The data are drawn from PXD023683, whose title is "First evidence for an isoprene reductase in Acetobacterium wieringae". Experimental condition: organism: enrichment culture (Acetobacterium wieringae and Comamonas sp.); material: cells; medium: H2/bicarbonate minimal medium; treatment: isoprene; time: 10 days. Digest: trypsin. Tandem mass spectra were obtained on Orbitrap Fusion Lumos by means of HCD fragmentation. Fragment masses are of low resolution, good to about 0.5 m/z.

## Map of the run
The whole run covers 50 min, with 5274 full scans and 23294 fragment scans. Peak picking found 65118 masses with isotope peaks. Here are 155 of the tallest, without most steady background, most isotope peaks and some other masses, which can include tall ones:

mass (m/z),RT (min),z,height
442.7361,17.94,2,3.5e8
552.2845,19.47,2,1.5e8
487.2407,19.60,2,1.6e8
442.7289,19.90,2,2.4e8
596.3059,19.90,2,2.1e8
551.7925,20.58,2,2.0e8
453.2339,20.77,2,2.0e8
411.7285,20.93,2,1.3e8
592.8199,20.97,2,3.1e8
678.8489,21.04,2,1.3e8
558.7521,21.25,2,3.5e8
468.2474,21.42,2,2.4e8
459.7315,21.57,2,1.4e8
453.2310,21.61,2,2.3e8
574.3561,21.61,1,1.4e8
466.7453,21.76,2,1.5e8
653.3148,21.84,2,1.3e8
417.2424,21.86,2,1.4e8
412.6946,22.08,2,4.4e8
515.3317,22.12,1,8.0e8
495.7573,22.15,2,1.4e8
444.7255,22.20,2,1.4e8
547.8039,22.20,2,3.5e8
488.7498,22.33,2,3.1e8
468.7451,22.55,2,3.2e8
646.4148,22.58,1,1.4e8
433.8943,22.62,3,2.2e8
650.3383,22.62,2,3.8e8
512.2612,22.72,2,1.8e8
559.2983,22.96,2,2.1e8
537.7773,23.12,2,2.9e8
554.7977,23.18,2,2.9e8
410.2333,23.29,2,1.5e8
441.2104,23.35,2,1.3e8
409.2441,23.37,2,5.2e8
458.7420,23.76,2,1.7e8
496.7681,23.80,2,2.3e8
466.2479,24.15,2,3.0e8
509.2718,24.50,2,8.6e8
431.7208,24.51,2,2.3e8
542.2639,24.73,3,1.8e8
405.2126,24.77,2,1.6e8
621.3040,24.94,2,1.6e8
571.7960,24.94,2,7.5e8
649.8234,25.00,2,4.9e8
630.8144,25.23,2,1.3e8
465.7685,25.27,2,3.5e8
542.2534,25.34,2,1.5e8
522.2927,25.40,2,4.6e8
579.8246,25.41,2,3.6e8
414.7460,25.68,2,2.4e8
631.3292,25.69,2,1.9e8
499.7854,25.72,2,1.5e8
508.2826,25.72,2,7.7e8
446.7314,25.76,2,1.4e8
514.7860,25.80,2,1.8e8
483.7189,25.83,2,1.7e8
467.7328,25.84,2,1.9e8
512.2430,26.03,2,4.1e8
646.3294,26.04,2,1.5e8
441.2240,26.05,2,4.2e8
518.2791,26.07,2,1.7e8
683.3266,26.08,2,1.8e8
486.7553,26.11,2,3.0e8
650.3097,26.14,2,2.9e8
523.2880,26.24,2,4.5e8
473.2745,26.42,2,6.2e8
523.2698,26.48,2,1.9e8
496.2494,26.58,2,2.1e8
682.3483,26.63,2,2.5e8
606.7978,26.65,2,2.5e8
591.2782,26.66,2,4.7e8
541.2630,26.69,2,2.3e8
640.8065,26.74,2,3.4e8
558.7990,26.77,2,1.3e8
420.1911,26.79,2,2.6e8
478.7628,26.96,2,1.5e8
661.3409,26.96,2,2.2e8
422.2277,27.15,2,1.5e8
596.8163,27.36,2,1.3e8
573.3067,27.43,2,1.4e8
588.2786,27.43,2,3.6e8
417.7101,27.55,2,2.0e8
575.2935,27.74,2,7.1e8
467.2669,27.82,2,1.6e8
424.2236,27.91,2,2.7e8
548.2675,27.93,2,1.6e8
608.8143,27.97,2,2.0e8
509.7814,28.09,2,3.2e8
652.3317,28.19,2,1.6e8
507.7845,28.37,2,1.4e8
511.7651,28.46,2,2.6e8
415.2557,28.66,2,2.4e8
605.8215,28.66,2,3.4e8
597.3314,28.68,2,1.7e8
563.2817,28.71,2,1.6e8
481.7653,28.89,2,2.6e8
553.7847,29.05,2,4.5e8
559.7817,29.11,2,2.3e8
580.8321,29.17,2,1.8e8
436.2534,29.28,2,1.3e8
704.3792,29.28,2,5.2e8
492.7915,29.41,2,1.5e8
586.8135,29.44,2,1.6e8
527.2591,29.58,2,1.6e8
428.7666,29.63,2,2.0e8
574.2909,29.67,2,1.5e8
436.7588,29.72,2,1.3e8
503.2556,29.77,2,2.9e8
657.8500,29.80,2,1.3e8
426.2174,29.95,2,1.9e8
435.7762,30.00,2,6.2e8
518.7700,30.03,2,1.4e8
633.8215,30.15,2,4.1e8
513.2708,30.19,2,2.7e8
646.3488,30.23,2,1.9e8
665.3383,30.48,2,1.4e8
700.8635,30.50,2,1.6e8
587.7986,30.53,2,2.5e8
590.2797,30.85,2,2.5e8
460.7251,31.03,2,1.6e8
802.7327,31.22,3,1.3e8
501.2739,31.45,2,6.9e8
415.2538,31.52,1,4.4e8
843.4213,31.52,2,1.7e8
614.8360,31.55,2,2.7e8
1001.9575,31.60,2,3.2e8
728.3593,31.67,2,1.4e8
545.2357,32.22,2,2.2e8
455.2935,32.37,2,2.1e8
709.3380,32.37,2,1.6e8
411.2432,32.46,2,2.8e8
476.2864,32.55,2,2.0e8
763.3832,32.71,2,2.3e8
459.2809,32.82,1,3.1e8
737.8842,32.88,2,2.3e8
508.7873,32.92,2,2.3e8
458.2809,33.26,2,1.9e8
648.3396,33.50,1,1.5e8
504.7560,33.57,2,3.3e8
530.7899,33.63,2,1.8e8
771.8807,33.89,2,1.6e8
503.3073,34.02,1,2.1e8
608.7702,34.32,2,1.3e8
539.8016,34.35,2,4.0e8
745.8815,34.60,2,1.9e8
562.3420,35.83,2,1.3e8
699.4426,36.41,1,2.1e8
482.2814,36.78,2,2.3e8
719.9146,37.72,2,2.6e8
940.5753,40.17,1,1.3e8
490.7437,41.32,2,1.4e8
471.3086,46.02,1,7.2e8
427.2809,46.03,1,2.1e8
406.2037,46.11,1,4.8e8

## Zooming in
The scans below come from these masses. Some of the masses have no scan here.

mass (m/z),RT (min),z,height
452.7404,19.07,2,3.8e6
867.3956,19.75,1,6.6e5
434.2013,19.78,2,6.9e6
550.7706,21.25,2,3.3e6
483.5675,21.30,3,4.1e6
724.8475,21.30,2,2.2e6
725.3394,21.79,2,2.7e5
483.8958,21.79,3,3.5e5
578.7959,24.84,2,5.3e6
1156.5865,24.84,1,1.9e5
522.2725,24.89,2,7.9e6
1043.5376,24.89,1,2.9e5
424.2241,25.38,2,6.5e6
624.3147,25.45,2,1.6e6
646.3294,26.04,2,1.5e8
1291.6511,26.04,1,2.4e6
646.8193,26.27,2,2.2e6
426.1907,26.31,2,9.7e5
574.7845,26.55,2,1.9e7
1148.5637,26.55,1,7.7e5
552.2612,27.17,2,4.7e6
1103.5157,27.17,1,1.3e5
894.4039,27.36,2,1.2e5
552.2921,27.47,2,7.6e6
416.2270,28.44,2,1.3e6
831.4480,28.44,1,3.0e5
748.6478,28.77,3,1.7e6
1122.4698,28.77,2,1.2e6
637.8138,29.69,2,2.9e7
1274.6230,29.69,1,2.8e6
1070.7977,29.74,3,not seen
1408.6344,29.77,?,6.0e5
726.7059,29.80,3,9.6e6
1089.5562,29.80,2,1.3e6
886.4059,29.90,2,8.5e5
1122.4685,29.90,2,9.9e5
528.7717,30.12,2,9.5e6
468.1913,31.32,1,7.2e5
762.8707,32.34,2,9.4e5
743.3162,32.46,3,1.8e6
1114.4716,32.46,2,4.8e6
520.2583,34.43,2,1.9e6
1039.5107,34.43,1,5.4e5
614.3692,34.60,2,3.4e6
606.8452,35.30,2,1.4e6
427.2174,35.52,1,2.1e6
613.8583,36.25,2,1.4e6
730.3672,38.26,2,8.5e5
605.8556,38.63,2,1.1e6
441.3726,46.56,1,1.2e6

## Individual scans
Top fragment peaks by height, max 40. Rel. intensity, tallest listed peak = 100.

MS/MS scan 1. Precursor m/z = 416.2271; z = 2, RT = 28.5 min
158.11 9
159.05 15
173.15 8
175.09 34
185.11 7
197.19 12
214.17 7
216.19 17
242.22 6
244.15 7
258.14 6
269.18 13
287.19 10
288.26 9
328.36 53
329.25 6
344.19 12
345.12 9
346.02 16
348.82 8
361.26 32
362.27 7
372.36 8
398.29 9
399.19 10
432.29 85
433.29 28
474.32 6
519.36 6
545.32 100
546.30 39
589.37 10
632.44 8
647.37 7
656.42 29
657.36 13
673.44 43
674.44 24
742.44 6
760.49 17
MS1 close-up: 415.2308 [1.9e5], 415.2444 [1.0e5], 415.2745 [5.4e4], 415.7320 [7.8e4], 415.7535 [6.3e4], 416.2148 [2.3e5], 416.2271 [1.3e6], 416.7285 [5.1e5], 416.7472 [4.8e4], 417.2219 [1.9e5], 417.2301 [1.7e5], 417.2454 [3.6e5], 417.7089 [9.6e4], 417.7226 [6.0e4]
Sequence: ASQIAWR (0.98)
Assignments: y4 545.32, y3 432.29, y5 673.44, y4 13C 546.30, y1 175.09, y2 361.26, y5-NH3 656.42, y3 13C 433.29, y5 13C 674.44, y6 760.49, b3-H2O 269.18, y2-NH3 344.19, b3 287.19, y1-NH3 158.11, y2 13C 362.27, y6-H2O 742.44

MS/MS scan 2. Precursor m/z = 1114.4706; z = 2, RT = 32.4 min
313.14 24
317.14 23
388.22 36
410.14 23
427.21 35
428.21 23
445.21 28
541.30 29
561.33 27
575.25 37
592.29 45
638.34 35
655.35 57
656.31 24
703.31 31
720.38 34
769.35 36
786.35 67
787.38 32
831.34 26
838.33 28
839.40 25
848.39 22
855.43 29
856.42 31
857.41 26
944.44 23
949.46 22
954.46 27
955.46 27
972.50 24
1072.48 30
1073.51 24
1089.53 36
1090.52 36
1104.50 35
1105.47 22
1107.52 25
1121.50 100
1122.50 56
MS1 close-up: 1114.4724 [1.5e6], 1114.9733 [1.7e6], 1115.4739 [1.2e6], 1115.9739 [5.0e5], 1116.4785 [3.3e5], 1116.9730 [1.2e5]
Sequence: DSNAGFQQTSAPQSNNNMSVM (0.90)
Assignments: y10 1121.50, y10 13C 1122.50, b6 592.29, b6-NH3 575.25, b11-NH3 1090.52, b4 388.22, b11-H2O 1089.53, b5-H2O 427.21, b7 720.38, b7-NH3 703.31, b5 445.21, b8-NH3 831.34, b11 1107.52, b3 317.14, b8 848.39, b9 949.46

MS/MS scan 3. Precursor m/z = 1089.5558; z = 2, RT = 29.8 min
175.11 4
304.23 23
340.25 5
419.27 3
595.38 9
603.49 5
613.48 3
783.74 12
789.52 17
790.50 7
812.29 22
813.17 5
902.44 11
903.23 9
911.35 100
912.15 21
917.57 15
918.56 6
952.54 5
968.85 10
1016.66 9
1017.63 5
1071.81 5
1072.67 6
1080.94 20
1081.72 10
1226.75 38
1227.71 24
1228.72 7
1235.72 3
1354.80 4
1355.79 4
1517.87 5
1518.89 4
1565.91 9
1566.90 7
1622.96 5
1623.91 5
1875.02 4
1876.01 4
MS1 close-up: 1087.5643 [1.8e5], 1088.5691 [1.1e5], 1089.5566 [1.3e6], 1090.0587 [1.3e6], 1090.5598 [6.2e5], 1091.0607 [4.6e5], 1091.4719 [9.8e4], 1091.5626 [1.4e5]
Sequence: ELDPTGPNQPIVKGEAIDER (0.99)
Assignments: y17++ 911.35, y11 1226.75, y11 13C 1227.71, y2 304.23, y15++ 812.29, precursor-H2O++ 1080.94, y7 789.52, y8 917.57, y14++ 783.74, y18++ 968.85, y9 1016.66, b6-H2O 595.38, y14 1565.91, y14 13C 1566.90, y7 13C 790.50, y8 13C 918.56, y15 13C 1623.91, y5 603.49, y15 1622.96, y9 13C 1017.63, b3-H2O 340.25, b9 952.54, b18 13C 1876.01, y12 1354.80, y12 13C 1355.79, b18 1875.02, y1 175.11, b6 613.48, y3 419.27

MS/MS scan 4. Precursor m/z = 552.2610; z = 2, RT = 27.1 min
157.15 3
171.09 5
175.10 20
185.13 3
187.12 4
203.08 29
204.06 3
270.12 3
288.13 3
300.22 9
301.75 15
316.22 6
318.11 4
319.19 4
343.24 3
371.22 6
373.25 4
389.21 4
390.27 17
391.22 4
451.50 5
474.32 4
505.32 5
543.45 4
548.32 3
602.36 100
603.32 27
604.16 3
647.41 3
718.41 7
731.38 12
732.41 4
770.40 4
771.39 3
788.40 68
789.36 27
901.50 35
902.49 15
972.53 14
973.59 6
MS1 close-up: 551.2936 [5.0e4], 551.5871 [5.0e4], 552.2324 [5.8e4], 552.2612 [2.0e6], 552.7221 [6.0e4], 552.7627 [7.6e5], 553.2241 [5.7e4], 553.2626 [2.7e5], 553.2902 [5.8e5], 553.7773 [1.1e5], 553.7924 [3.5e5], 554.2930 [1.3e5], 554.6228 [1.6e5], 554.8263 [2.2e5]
Sequence: MALGEPDASGR (0.99)
Assignments: y6 602.36, y8 788.40, y9 901.50, b2 203.08, y8 13C 789.36, y6 13C 603.32, a2 or y1 175.10, y4 390.27, y9 13C 902.49, y6++ 301.75, y10 972.53, y7 731.38, y10 13C 973.59, b3 316.22, y5 505.32, y9++ 451.50, y3 319.19, y4 13C 391.22, y8-H2O 770.40, y7 13C 732.41, a5 474.32, precursor-H2O++ 543.45, a3 288.13, y1-H2O 157.15, b2-H2O 185.13

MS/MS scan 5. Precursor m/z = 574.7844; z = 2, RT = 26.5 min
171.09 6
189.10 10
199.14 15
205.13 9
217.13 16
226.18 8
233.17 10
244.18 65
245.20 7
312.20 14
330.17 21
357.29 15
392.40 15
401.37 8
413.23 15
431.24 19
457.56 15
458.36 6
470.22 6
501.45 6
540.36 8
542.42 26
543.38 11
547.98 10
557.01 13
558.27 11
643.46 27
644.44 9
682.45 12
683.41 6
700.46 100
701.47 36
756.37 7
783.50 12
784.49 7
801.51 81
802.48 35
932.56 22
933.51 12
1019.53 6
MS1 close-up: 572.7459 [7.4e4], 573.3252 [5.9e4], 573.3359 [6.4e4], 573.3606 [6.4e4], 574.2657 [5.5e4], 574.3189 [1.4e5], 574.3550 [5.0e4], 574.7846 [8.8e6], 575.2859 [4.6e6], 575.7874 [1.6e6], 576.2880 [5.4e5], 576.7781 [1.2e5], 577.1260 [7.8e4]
Sequence: ESMTGTGQLPK (0.99)
Assignments: y7 700.46, y8 801.51, y2 244.18, y7 13C 701.47, y8 13C 802.48, y6 643.46, y5 542.42, y9 932.56, b3-H2O 330.17, b4-H2O 431.24, b2 217.13, y3 357.29, b2-H2O 199.14, y8-H2O++ 392.40, y9 13C 933.51, y7-H2O 682.45, y8-H2O 783.50, y5 13C 543.38, a2 189.10, y6 13C 644.44, y2-H2O 226.18, y8++ 401.37, y10-H2O++ 501.45, y10 1019.53

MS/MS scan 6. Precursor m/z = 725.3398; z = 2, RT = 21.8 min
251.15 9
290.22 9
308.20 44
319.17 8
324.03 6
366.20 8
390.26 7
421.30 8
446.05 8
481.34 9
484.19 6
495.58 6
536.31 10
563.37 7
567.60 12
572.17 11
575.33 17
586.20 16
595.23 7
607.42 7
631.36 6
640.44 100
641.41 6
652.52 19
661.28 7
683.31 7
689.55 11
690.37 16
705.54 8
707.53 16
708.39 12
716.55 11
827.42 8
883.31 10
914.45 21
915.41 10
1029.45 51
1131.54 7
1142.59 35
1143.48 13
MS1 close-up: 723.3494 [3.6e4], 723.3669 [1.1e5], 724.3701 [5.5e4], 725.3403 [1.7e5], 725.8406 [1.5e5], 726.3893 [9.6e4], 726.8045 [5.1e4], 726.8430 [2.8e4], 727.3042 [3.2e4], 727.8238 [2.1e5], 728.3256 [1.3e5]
Sequence: AVHLDSHN[Deamidated]GGAAGDK (0.98)
Assignments: y13++ 640.44, y11 1029.45, b3 308.20, y12 1142.59, y10 914.45, b14++ 652.52, y7 575.33, y8 690.37, y12 13C 1143.48, precursor-H2O++ 716.55, b5 536.31, b3-H2O 290.22, y9 827.42, y3 319.17, b4 421.30, y4 390.26, b12 1131.54, y13-H2O++ 631.36

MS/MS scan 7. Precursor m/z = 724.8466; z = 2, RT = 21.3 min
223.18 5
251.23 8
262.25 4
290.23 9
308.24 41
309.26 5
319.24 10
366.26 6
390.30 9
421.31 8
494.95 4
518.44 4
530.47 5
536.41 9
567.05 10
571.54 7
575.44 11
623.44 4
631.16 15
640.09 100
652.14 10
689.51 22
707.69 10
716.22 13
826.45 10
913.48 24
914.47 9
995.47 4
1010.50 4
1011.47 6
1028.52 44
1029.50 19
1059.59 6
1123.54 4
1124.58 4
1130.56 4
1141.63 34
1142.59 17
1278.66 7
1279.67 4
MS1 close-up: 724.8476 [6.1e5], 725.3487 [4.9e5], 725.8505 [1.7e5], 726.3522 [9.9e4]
Relative to scan 6, this peptide measures about 0.99 Da lighter. The peaks in common include scan 6's b3, b4, b5, b14++, y3, y4, y7 and y13++.
Sequence: AVHLDSHNGGAAGDK (0.99)
Assignments: y13++ 640.09, y11 1028.52, b3 308.24, y12 1141.63, y10 913.48, y8 or y14++ 689.51, y11 13C 1029.50, y12 13C 1142.59, precursor-H2O++ 716.22, y7 575.44, y9 826.45, y3 319.24, b14++ 652.14, b3-H2O 290.23, b5 536.41, y4 390.30, b4 421.31, y12++ 571.54, y13 1278.66, y11-NH3 1011.47, b11 1059.59, b11++ 530.47, y12-NH3 1124.58, y2 262.25, b12 1130.56, b10++ 494.95, y11-H2O 1010.50, y12-H2O 1123.54, y13 13C 1279.67, b6 623.44

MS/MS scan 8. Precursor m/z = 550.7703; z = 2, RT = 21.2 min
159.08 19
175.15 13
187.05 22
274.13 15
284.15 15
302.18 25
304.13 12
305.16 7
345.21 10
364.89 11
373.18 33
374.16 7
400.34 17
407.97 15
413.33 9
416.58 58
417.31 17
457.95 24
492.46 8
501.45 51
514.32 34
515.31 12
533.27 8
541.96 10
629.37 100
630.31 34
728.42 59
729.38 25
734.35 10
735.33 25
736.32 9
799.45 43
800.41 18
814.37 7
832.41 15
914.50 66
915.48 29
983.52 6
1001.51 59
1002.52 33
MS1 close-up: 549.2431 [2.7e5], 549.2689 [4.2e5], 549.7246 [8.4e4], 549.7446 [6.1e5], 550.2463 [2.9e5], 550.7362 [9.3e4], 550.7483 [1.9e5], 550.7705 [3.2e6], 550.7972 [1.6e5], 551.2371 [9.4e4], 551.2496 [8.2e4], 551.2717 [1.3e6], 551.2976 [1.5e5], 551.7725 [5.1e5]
Sequence: VSDAVDTTHR (0.99)
Assignments: y5 629.37, y8 914.50, y6 728.42, y9 1001.51, y9++ 501.45, y7 799.45, y4 514.32, y5 13C 630.31, b4 373.18, y9 13C 1002.52, y8 13C 915.48, y6 13C 729.38, b3 302.18, y8++ 457.95, b2 187.05, a2 159.08, y7 13C 800.41, y7++ 400.34, a3 274.13, b3-H2O 284.15, y1 175.15, y4 13C 515.31, y6++ 364.89, a4 345.21, precursor-H2O++ 541.96, y3 413.33, y9-H2O++ 492.46, b4 13C 374.16, y9-H2O 983.52

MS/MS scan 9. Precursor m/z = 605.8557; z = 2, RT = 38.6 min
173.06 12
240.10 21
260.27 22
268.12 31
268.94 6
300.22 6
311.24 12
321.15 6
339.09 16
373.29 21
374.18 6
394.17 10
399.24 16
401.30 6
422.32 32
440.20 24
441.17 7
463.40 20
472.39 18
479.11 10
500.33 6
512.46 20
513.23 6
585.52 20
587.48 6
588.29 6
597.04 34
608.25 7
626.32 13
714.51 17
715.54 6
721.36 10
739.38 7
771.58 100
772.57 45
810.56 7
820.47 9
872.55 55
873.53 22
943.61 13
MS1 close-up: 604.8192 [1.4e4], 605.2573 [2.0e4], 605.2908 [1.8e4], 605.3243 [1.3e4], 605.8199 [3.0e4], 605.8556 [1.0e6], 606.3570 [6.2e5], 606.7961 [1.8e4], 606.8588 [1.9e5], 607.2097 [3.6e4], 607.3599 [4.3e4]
Sequence: [Gln->pyro-Glu]-QGVATGEIVILK (0.99)
Assignments: y7 771.58, y8 872.55, y7 13C 772.57, precursor-H2O++ 597.04, b5-H2O 422.32, b3 268.12, b5 440.20, y2 260.27, y8 13C 873.53, a3 240.10, y3 373.29, y5 585.52, y9-H2O++ 463.40, y4 472.39, y6 714.51, b4 339.09, b7 626.32, y9 943.61, a4 311.24, b8-H2O 721.36, b9-H2O 820.47, b5 13C 441.17, b7-H2O 608.25, b8 739.38, b4-H2O 321.15, y6 13C 715.54, y3 13C 374.18

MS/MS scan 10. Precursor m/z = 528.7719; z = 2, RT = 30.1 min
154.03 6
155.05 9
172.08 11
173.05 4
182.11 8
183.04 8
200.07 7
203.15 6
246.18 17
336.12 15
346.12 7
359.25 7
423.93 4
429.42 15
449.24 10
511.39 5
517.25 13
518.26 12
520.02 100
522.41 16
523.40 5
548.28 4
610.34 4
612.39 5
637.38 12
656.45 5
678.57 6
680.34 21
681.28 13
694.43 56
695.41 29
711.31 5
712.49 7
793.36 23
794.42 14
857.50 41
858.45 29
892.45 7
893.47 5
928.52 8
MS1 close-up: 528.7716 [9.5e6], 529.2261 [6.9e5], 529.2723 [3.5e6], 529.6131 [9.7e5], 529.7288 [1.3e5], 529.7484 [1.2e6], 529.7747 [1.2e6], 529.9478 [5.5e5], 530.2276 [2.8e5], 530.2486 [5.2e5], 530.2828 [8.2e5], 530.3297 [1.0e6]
Sequence: QAYGDYLVK (0.99)
Assignments: precursor-H2O++ 520.02, y6 694.43, y7 857.50, y6 13C 695.41, b7-H2O 793.36, b6-H2O 680.34, y2 246.18, y4 522.41, y7++ 429.42, b5-H2O 517.25, y5 637.38, a2 172.08, y8 928.52, b2-H2O 182.11, b8-H2O 892.45, b2 200.07, b3-NH3 346.12, y3 359.25, y4 13C 523.40

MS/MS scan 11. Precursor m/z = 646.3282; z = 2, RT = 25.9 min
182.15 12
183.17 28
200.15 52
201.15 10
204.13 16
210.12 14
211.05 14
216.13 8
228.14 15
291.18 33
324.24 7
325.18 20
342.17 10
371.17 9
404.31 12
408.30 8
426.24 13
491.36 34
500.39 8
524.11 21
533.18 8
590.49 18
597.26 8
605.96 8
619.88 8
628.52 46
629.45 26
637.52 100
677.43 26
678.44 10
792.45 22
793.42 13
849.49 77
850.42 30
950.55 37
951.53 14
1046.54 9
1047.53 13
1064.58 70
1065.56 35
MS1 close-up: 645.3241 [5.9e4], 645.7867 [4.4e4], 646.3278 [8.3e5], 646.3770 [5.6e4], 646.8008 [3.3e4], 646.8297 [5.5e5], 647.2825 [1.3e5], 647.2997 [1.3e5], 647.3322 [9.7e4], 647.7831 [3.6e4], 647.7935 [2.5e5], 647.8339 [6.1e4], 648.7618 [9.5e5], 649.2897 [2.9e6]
Sequence: QVNTGDSVSLSGK (0.99)
Assignments: precursor-H2O++ 637.52, y9 849.49, y11 1064.58, a2 200.15, y10 950.55, y11 13C 1065.56, y5 491.36, y3 291.18, y9 13C 850.42, y7 677.43, y8 792.45, b3-NH3 325.18, y6 590.49, y2 204.13, b2 228.14, b2-NH3 211.05, y10 13C 951.53, b2-H2O 210.12, b4-NH3 426.24, y8 13C 793.42, y11-NH3 1047.53, y4 404.31, b3 342.17, y7 13C 678.44, y11-H2O 1046.54, b6-H2O 597.26, b5 500.39, b3-H2O 324.24

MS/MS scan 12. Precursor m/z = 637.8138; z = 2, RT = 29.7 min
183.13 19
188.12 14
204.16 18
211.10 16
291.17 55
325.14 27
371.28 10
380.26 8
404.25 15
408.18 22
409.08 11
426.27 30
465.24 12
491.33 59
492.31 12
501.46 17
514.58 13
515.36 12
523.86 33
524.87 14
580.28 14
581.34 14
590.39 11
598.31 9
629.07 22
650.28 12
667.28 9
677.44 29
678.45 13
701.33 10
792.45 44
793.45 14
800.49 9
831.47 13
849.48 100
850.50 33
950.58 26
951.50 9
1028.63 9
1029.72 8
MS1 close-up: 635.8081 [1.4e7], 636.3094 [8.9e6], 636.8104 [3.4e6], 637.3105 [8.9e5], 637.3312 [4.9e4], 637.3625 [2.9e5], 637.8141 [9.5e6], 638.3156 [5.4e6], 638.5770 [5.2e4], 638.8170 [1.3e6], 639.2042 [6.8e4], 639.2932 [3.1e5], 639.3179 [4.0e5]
Compared with scan 11, this peptide measures about 17.03 Da lighter. The peaks in common include that scan's y3, y4, y5, y6, y7, y8, y9 and y10. Moved by the same mass: scan 11's b2 to 211.10, b3 to 325.14.
Sequence: [Gln->pyro-Glu]-QVNTGDSVSLSGK (0.99)
Assignments: y9 849.48, y5 491.33, y3 291.17, y8 792.45, y11-H2O++ 523.86, y9 13C 850.50, b4 426.27, y7 677.44, b3 325.14, y10 950.58, b4-H2O 408.18, precursor-H2O++ 629.07, a2 183.13, y2 204.16, b2 211.10, y4 404.25, y8 13C 793.45, b6-H2O 580.28, y7 13C 678.45, y9-H2O 831.47, y5 13C 492.31, b5-H2O 465.24, y6 590.39, y10 13C 951.50, b7-H2O 667.28, b6 598.31

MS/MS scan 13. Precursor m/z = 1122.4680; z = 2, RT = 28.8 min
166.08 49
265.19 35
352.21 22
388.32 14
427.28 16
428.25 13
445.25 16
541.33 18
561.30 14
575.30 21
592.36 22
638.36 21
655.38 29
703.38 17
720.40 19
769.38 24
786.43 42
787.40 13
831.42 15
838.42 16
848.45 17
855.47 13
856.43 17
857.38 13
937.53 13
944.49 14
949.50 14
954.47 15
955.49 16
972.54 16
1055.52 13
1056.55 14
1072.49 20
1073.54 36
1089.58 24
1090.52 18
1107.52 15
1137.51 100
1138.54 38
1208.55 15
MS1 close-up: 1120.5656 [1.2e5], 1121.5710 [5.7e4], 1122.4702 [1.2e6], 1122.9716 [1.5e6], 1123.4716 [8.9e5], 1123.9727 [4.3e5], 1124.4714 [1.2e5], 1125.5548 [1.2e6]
Against scan 2, the neutral mass is about 15.99 Da heavier. The peaks in common include scan 2's b4, b5, b6, b7, b8, b9 and b11. Moved by the same mass: scan 2's y10 to 1137.51.
Sequence: DSNAGFQQTSAPQSNNNMSVM[Oxidation] (0.98)
Assignments: y10 1137.51, y1 166.08, y10 13C 1138.54, y2 265.19, b11-H2O 1089.58, y3 352.21, b6 592.36, b6-NH3 575.30, b7 720.40, b7-NH3 703.38, b8 848.45, b5-H2O 427.28, b5 445.25, y11 1208.55, b11 1107.52, b8-NH3 831.42, b9 949.50, b4 388.32

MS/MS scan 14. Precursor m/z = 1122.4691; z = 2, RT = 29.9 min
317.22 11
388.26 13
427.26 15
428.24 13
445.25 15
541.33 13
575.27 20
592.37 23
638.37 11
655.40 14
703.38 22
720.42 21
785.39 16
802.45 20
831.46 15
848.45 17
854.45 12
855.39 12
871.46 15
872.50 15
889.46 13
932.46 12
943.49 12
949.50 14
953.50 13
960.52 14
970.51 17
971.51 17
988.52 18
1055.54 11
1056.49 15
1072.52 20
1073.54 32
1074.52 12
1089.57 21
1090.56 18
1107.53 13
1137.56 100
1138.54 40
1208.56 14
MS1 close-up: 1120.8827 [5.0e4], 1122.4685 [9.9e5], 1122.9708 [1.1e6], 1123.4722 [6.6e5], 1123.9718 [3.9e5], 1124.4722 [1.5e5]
Same precursor as scan 13. A modification may sit on another residue here, which would move the fragments between the two sites. Recurring here: scan 13's b5, b6, b7, b8, b9, b11, y10 and y11.
Sequence: DSNAGFQQTSAPQSNNNM[Oxidation]SVM (0.75) or DSNAGFQQTSAPQSNNNMSVM[Oxidation] (0.10)
Assignments (first sequence): y10 1137.56, y10 13C 1138.54, b6 592.37, b7-NH3 703.38, b7 720.42, b11-H2O 1089.57, b6-NH3 575.27, b8 848.45, b5 445.25, b8-NH3 831.46, b5-H2O 427.26, b9 949.50, y11 1208.56, b4 388.26, b11 1107.53, b9-NH3 932.46, b3 317.22

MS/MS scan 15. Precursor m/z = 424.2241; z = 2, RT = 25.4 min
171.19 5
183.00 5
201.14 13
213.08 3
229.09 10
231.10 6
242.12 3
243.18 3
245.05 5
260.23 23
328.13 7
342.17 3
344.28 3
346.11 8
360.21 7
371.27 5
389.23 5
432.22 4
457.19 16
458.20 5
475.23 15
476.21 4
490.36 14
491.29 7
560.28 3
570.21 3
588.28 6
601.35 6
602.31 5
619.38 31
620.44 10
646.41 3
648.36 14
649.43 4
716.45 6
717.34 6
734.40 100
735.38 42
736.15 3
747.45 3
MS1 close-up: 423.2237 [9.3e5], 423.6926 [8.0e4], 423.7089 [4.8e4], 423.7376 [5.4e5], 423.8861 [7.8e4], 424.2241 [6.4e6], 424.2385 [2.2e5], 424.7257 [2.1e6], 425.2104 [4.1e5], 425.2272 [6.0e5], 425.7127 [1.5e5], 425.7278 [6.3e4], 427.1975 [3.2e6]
Sequence: IDETELK (0.95)
Assignments: y6 734.40, y6 13C 735.38, y5 619.38, y2 260.23, y4 490.36, a2 201.14, b2 229.09, y5 13C 620.44, b5 588.28, y6-NH3 717.34, y5-H2O 601.35, y6-H2O 716.45, y3-H2O 371.27, y3 389.23, a5 560.28, b5-H2O 570.21, y2-H2O 242.12

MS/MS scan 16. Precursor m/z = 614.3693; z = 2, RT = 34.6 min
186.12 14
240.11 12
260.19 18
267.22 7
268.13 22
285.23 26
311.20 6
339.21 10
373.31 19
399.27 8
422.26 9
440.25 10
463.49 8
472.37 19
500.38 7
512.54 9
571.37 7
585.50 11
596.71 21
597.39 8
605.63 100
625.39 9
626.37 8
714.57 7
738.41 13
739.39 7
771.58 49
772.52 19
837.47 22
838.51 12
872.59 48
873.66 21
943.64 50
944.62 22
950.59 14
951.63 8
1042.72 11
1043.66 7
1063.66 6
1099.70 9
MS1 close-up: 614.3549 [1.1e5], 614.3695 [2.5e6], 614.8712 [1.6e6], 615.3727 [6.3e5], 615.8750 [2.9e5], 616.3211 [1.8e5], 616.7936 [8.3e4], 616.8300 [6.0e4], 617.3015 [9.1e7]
Relative to scan 9, the neutral mass is about 17.03 Da heavier. The peaks in common include scan 9's y2, y3, y4, y5, y6, y7, y8 and y9. Moved by the same mass: that scan's b3 to 285.23.
Sequence: QGVATGEIVILK (0.99)
Assignments: precursor-H2O++ 605.63, y9 943.64, y7 771.58, y8 872.59, b3 285.23, y9 13C 944.62, b3-NH3 268.13, b9-H2O 837.47, y8 13C 873.66, y3 373.31, y7 13C 772.52, y4 472.37, y2 260.19, b2 186.12, b10-H2O 950.59, b8-H2O 738.41, y5 585.50, y10 1042.72, b4-NH3 339.21, b5-NH3 440.25, b7-H2O 625.39, y11 1099.70, y9-H2O++ 463.49, y10 13C 1043.66, y6 714.57, b3-H2O 267.22, b11-H2O 1063.66

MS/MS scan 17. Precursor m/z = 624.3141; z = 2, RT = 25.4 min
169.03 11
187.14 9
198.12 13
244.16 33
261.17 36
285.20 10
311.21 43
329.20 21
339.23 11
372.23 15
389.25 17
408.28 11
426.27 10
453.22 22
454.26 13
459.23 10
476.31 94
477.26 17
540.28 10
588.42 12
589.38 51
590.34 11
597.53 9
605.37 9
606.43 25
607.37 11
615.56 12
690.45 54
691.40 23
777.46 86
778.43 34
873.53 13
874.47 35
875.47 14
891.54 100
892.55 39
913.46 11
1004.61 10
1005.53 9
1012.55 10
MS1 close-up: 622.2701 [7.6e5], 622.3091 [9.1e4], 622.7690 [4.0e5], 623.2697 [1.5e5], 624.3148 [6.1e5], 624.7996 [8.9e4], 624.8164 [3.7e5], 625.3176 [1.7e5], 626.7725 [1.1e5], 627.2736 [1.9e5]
Sequence: EGGLNSTISQGGK (0.99)
Assignments: y9 891.54, y5 476.31, y8 777.46, y7 690.45, y6 589.38, y9 13C 892.55, y3 261.17, y9-NH3 874.47, y8 13C 778.43, b3 244.16, y7 13C 691.40, b5-H2O 453.22, a4 329.20, y4 389.25, y5 13C 477.26, y4-NH3 372.23, y9-NH3 13C 875.47, y9-H2O 873.53, precursor-H2O++ 615.56, b4-H2O 339.23, y6 13C 590.34, b2-H2O 169.03, y10 1004.61, y5-NH3 459.23, b6-H2O 540.28, b2 187.14

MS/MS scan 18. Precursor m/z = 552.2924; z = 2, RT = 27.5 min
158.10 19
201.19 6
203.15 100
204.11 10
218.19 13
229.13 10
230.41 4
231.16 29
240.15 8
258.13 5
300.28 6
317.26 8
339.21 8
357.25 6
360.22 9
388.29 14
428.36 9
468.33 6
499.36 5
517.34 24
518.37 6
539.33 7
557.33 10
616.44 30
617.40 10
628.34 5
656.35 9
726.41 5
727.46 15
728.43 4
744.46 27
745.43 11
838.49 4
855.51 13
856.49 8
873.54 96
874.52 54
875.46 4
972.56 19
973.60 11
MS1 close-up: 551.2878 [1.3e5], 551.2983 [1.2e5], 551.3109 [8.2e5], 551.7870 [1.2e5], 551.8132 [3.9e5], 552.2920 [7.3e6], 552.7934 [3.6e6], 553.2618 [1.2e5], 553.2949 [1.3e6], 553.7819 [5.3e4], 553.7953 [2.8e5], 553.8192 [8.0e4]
Sequence: MVEQVEAVAK (0.99)
Assignments: a2 203.15, y8 873.54, y8 13C 874.52, y6 616.44, b2 231.16, y7 744.46, y5 517.34, y9 972.56, y7-NH3 727.46, y4 388.29, y8-H2O 855.51, y2 218.19, y9 13C 973.60, y7 13C 745.43, y6 13C 617.40, y8-H2O++ 428.36, b3 360.22, y3 317.26, y2-NH3 201.19, y3-NH3 300.28, y5 13C 518.37, y7-H2O 726.41, y5-H2O 499.36, y7-NH3 13C 728.43

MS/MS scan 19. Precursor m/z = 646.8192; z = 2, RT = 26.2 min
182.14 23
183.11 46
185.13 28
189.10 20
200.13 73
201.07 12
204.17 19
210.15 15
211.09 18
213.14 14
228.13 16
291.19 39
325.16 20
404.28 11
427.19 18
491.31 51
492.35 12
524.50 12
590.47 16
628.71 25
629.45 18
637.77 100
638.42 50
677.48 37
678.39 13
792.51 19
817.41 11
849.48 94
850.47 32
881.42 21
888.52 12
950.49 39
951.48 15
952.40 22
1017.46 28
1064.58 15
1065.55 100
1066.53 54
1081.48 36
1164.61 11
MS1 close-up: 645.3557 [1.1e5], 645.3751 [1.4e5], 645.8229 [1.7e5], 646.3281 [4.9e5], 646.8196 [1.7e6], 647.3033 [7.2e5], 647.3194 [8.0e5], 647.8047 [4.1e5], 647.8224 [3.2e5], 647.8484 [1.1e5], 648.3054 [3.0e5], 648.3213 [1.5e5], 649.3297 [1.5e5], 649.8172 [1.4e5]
Compared with scan 11, this peptide measures about 0.98 Da heavier. Shared peaks include that scan's y3, y4, y5, y6, y7, y8, y9 and y10.
Sequence: QVN[Deamidated]TGDSVSLSGK (0.95)
Assignments: precursor-H2O++ 637.77, y11 1065.55, y9 849.48, a2 200.13, y11 13C 1066.53, y5 491.31, y10 950.49, y3 291.19, y7 677.48, y9 13C 850.47, b3-H2O 325.16, y8 792.51, y2 204.17, b2-NH3 211.09, b4-NH3 427.19, y6 590.47, b2 228.13, y10 13C 951.48, b2-H2O 210.15, y7 13C 678.39, y5 13C 492.35, y11-H2O++ 524.50, y12 1164.61, y4 404.28

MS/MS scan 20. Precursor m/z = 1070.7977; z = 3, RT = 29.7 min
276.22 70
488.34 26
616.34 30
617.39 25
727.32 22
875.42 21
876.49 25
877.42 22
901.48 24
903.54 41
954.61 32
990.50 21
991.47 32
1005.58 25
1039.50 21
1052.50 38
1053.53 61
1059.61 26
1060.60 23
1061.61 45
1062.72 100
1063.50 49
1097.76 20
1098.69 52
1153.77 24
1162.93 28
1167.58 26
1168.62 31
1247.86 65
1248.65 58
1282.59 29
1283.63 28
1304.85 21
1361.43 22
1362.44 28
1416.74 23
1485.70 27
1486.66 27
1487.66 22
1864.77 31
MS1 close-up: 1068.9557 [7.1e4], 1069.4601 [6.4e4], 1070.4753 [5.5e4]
Sequence: SVSSQNLGLEAPEEDQKDDAEQ[Deamidated]TSEMDEK (0.50) or SVSSQNLGLEAPEEDQ[Deamidated]KDDAEQTSEMDEK (0.25) or none of these (0.25)
Assignments (first sequence): y18++ 1062.72, y2 276.22, y22++ 1247.86, y19++ 1098.69, y10 1168.62, y20++ 1162.93, y17-H2O++ 1005.58, y15-H2O++ 876.49, y25-H2O++ 1416.74, y24++ 1361.43, y23++ 1304.85, y9 1097.76

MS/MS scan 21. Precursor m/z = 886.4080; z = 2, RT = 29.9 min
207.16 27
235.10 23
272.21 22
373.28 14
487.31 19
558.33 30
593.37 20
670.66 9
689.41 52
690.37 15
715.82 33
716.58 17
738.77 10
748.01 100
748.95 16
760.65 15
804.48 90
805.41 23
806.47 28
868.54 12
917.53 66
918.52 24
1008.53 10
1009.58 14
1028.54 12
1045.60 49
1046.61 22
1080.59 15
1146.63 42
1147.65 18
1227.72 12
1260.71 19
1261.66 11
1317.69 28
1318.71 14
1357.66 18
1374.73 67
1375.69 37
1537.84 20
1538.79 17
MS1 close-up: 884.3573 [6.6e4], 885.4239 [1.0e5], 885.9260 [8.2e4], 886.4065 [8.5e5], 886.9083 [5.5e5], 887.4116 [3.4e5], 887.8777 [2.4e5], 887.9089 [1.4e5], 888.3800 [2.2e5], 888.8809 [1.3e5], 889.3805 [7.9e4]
Sequence: AYYGGNTQIDMANTPR (0.99)
Assignments: y7 804.48, y13 1374.73, y8 917.53, y6 689.41, y9 1045.60, y10 1146.63, y13 13C 1375.69, y5 558.33, y12 1317.69, a2 207.16, y8 13C 918.52, y7 13C 805.41, b2 235.10, y9 13C 1046.61, y2 272.21, y14 1537.84, y11 1260.71, y4 487.31, y10 13C 1147.65, y13-NH3 1357.66, y14 13C 1538.79, y6 13C 690.37, y14-H2O++ 760.65, y12 13C 1318.71, y3 373.28, y9-NH3 1028.54, y11 13C 1261.66

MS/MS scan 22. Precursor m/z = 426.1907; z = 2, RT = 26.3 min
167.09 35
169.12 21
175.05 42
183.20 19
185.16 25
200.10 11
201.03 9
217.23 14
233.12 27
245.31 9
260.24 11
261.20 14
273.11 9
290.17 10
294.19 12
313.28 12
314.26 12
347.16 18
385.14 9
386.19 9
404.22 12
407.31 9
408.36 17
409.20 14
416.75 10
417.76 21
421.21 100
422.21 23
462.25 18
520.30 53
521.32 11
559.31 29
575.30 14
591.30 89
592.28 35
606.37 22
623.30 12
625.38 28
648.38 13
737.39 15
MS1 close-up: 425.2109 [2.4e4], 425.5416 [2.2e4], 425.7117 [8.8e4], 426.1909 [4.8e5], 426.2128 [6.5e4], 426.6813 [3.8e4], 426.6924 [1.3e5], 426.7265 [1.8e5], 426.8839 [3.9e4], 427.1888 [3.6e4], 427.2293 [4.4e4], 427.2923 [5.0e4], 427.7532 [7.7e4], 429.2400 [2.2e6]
Sequence: EMAVMDR (0.98)
Assignments: y3 421.21, y5 591.30, y4 520.30, y1 175.05, y5 13C 592.28, a2 233.12, y3 13C 422.21, b2 261.20, y3-NH3 404.22, y4 13C 521.32, y2 290.17, y2-NH3 273.11

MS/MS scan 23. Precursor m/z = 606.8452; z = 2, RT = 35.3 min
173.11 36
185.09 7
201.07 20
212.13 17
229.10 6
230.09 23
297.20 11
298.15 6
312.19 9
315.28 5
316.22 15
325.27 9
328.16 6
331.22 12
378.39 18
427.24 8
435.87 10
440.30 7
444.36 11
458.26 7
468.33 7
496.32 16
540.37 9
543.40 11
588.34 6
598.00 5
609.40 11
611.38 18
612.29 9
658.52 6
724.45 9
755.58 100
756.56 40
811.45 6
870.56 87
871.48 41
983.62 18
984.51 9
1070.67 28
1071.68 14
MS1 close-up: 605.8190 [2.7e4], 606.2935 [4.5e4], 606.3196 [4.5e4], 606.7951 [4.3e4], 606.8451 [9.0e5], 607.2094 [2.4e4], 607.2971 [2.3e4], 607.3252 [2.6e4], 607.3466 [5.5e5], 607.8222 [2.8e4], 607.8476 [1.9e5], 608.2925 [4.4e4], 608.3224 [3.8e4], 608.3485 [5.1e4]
Sequence: AASIDPDVLAIK (0.99)
Assignments: y7 755.58, y8 870.56, y8 13C 871.48, y7 13C 756.56, y10 1070.67, b3 230.09, y9 983.62, y7++ 378.39, b3-H2O 212.13, y10 13C 1071.68, y3 331.22, y5 543.40, y4 444.36, y8++ 435.87, y9 13C 984.51, b4-H2O 325.27, b5-H2O 440.30, b5 458.26, y6 658.52, precursor-H2O++ 598.00, a4 315.28

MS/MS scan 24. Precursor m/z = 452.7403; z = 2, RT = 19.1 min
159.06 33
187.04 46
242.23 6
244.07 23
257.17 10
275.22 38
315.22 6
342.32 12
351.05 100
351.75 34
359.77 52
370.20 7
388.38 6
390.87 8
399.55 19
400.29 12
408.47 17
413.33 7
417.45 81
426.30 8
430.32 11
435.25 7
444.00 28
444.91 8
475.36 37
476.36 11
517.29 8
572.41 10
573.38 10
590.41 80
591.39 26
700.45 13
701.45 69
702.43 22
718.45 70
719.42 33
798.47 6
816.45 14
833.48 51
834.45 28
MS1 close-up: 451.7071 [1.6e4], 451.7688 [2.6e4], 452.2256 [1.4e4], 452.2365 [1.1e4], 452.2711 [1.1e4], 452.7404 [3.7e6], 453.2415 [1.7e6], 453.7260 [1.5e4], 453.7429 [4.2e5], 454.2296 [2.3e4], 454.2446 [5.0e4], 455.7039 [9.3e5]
Sequence: ADQDSIKK (0.99)
Assignments: y7++ 417.45, y5 590.41, y6 718.45, y6++ 359.77, y7 833.48, b2 187.04, y2 275.22, y4 475.36, y6 13C 719.42, a2 159.06, precursor-H2O++ 444.00, y7 13C 834.45, y5 13C 591.39, y7-H2O++ 408.47, y7-NH3 816.45, y6-H2O 700.45, y4 13C 476.36, b4 430.32, y5-NH3 573.38, y5-H2O 572.41, y2-H2O 257.17, b5 517.29, b4-NH3 413.33, y3-H2O 370.20, y3 388.38, b3 315.22

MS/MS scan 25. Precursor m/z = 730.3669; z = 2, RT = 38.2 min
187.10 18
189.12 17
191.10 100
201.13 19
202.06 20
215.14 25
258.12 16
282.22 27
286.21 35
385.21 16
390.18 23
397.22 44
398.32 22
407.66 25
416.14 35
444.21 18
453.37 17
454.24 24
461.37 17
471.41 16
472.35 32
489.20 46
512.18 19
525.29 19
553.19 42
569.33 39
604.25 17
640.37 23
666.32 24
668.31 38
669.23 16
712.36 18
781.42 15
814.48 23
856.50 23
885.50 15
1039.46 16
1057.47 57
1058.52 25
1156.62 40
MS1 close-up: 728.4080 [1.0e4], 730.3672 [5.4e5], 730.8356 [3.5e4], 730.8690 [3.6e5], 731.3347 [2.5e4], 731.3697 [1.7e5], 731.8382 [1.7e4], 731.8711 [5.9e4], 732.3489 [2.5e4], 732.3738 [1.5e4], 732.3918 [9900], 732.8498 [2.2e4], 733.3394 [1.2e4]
Sequence: STSNVDPLADGVLTA (0.99)
Assignments: y2 191.10, b11 1057.47, b5 489.20, b12 1156.62, y3-H2O 286.21, b11 13C 1058.52, b4 390.18, b8 814.48, y9 856.50, b6 604.25, b2 189.12, y4-H2O 385.21, b3-H2O 258.12, b11-H2O 1039.46, b9 885.50

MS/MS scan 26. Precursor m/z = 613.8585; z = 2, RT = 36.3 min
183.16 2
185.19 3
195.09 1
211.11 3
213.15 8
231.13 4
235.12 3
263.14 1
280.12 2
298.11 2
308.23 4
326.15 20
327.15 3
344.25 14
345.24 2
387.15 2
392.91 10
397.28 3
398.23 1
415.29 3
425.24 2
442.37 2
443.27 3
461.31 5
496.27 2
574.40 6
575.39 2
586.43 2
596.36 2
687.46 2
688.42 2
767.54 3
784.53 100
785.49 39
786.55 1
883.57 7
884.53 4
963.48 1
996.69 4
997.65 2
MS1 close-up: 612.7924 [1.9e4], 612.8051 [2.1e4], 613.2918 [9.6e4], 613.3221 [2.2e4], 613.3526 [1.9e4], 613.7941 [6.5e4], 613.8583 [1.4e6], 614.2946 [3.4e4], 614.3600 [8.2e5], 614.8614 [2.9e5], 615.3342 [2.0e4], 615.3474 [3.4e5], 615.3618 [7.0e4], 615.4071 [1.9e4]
Sequence: ETLVPLITGQR (0.99)
Assignments: y7 784.53, y7 13C 785.49, b3-H2O 326.15, b3 344.25, y7++ 392.91, b2-H2O 213.15, y8 883.57, y5 574.40, y4 461.31, y8 13C 884.53, b2 231.13, y9 996.69, y7-NH3 767.54, a4 415.29, y9 13C 997.65, y6 687.46, y5 13C 575.39, b4-H2O 425.24

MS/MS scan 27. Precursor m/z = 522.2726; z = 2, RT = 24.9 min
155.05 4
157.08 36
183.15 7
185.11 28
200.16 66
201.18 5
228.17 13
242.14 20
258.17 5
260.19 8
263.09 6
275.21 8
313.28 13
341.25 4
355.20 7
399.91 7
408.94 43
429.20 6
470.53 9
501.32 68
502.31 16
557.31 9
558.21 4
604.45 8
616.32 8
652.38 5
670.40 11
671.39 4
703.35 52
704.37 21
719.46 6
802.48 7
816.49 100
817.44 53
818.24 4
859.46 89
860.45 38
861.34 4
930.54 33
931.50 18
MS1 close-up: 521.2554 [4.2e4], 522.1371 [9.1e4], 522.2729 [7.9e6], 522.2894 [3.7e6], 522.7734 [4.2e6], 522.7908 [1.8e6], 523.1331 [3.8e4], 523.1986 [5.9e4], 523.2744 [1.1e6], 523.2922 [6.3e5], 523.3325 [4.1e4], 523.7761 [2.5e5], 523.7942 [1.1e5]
Sequence: LAGVSDPEQK (0.98)
Assignments: y8 859.46, y4 501.32, y6 703.35, y8 13C 860.45, a2 157.08, y9 930.54, b2 185.11, y6 13C 704.37, b3 242.14, y9 13C 931.50, y4 13C 502.31, a4 313.28, y2 275.21, y5 616.32, y7 802.48, y2-NH3 258.17, b4 341.25

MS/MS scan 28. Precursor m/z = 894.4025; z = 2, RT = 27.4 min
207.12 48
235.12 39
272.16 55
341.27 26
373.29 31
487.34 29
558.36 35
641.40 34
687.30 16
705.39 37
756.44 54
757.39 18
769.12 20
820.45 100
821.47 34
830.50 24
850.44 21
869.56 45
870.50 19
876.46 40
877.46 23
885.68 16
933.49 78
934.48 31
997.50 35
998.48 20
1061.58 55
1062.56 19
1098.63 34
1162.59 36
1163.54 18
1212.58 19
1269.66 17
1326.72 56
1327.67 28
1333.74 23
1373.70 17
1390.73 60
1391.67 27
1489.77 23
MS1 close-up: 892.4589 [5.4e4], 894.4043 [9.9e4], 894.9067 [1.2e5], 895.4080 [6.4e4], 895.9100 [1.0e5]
Compared with scan 21, this peptide measures about 15.99 Da heavier. Recurring here: scan 21's b2, y2, y3, y4 and y5. Shifted by that mass: scan 21's y6 to 705.39, y7 to 820.45, y8 to 933.49, y9 to 1061.58, y10 to 1162.59.
Sequence: AYYGGNTQIDM[Oxidation]ANTPR (0.99)
Assignments: y7 820.45, y8 933.49, y13 1390.73, y2 272.16, y9 1061.58, a2 207.12, b2 235.12, y6 705.39, y10 1162.59, y5 558.36, y7 13C 821.47, y8 13C 934.48, y3 373.29, y4 487.34, y13 13C 1391.67, y12 1333.74, b11-H2O 1212.58, y9 13C 1062.56, y10 13C 1163.54, y13-NH3 1373.70, precursor-H2O++ 885.68

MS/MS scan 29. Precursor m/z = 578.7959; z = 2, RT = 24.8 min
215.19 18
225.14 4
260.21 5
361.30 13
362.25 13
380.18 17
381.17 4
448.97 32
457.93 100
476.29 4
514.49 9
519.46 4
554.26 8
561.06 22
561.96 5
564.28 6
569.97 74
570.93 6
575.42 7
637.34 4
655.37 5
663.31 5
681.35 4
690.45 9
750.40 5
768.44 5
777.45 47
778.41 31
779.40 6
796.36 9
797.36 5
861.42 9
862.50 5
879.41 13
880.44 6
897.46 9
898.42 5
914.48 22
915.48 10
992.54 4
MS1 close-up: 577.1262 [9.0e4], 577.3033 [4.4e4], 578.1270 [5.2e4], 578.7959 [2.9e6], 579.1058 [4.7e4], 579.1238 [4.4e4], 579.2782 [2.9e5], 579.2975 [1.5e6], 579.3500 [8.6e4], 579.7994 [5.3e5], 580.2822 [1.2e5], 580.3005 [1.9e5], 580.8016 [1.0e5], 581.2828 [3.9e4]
Sequence: EIHSDVDTIK (0.99)
Assignments: y8++ 457.93, precursor-H2O++ 569.97, y7 777.45, y8-H2O++ or b8++ 448.97, y8 914.48, a2 215.19, b3 380.18, b3-H2O 362.25, y3 361.30, b8-H2O 879.41, y8 13C 915.48, y9++ 514.49, b7 796.36, b8 897.46, y6 690.45, a5 554.26, y5 575.42, b5-H2O 564.28, a7 768.44, b8 13C 898.42, b6-H2O 663.31, y2 260.21, b7 13C 797.36, b6 681.35, y4 476.29, b9-H2O 992.54, b3 13C 381.17, b2-H2O 225.14

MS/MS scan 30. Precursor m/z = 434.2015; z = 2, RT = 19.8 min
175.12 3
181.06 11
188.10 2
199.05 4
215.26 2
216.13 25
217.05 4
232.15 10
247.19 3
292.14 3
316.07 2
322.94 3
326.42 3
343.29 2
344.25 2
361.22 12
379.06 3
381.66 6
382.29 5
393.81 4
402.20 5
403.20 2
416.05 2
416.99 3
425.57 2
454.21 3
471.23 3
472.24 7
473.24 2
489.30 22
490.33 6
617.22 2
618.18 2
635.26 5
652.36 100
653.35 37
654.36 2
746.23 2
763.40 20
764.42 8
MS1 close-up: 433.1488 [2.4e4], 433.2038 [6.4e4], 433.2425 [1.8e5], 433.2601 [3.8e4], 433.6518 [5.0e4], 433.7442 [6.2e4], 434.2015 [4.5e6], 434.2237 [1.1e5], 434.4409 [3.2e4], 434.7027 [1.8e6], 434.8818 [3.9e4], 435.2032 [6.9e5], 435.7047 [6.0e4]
Sequence: SQYQEGR (0.99)
Assignments: y5 652.36, y5 13C 653.35, b2 216.13, y4 489.30, y6-NH3 763.40, y3 or b3-H2O 361.22, y2 232.15, y6-NH3 13C 764.42, y4-NH3 472.24, y5-NH3 635.26, b2-NH3 199.05, b3 379.06, y1 175.12, y4-H2O 471.23, y3-NH3 344.25, y4-NH3 13C 473.24, a2 188.10

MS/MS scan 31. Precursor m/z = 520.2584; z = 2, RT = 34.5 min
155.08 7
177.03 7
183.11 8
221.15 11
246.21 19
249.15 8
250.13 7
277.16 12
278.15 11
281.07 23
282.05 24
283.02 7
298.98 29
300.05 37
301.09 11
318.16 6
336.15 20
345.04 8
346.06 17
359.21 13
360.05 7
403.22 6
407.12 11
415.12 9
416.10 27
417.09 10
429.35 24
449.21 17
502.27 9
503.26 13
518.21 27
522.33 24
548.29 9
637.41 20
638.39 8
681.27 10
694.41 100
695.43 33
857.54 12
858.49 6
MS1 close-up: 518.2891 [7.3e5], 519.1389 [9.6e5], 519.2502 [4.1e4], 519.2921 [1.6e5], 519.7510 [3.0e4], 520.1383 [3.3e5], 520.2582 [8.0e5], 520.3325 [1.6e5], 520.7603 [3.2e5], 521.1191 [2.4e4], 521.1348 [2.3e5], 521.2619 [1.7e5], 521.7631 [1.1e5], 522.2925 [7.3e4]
Against scan 10, the neutral mass is about 17.03 Da lighter. Recurring here: scan 10's y2, y3, y4, y5, y6, y7 and y7++. Shifted by that mass: that scan's b2 to 183.11.
Sequence: [Gln->pyro-Glu]-QAYGDYLVK (0.99)
Assignments: y6 694.41, y6 13C 695.43, b5 518.21, y7++ 429.35, y4 522.33, y5 637.41, y2 246.21, b3 346.06, y3 359.21, y7 857.54, b6 681.27, b2 183.11, y5 13C 638.39, a2 155.08, b4 403.22, a3 318.16, y7 13C 858.49

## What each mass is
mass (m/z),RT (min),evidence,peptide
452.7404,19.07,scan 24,ADQDSIKK
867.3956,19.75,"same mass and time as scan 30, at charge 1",SQYQEGR
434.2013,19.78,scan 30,SQYQEGR
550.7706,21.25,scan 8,VSDAVDTTHR
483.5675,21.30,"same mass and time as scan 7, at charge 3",AVHLDSHNGGAAGDK
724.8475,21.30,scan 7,AVHLDSHNGGAAGDK
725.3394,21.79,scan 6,AVHLDSHN[Deamidated]GGAAGDK
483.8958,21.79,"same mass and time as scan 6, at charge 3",AVHLDSHN[Deamidated]GGAAGDK
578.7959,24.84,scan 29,EIHSDVDTIK
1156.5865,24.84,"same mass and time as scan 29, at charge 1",EIHSDVDTIK
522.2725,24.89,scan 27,LAGVSDPEQK
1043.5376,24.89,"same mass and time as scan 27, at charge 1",LAGVSDPEQK
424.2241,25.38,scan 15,IDETELK
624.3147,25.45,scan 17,EGGLNSTISQGGK
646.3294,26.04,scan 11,QVNTGDSVSLSGK
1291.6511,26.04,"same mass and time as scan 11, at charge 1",QVNTGDSVSLSGK
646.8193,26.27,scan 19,QVN[Deamidated]TGDSVSLSGK
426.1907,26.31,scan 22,EMAVMDR
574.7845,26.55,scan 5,ESMTGTGQLPK
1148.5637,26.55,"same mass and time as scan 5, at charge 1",ESMTGTGQLPK
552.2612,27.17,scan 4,MALGEPDASGR
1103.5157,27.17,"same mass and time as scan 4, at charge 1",MALGEPDASGR
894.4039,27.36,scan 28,AYYGGNTQIDM[Oxidation]ANTPR
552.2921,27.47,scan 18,MVEQVEAVAK
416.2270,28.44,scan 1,ASQIAWR
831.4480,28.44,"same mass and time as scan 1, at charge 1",ASQIAWR
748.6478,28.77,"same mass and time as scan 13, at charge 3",DSNAGFQQTSAPQSNNNMSVM[Oxidation]
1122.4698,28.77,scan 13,DSNAGFQQTSAPQSNNNMSVM[Oxidation]
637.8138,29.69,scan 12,[Gln->pyro-Glu]-QVNTGDSVSLSGK
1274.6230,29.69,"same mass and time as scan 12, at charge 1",[Gln->pyro-Glu]-QVNTGDSVSLSGK
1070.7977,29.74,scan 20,SVSSQNLGLEAPEEDQKDDAEQ[Deamidated]TSEMDEK (only a guess)
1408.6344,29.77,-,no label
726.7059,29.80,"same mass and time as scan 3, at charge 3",ELDPTGPNQPIVKGEAIDER
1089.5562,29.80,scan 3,ELDPTGPNQPIVKGEAIDER
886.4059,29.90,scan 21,AYYGGNTQIDMANTPR
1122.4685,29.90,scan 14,DSNAGFQQTSAPQSNNNM[Oxidation]SVM (site uncertain)
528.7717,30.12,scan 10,QAYGDYLVK
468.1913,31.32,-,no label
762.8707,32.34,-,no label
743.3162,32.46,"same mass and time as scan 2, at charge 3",DSNAGFQQTSAPQSNNNMSVM
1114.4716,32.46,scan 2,DSNAGFQQTSAPQSNNNMSVM
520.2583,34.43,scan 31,[Gln->pyro-Glu]-QAYGDYLVK
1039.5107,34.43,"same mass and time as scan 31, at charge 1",[Gln->pyro-Glu]-QAYGDYLVK
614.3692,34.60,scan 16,QGVATGEIVILK
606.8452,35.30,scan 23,AASIDPDVLAIK
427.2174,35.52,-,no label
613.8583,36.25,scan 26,ETLVPLITGQR
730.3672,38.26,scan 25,STSNVDPLADGVLTA
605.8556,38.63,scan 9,[Gln->pyro-Glu]-QGVATGEIVILK
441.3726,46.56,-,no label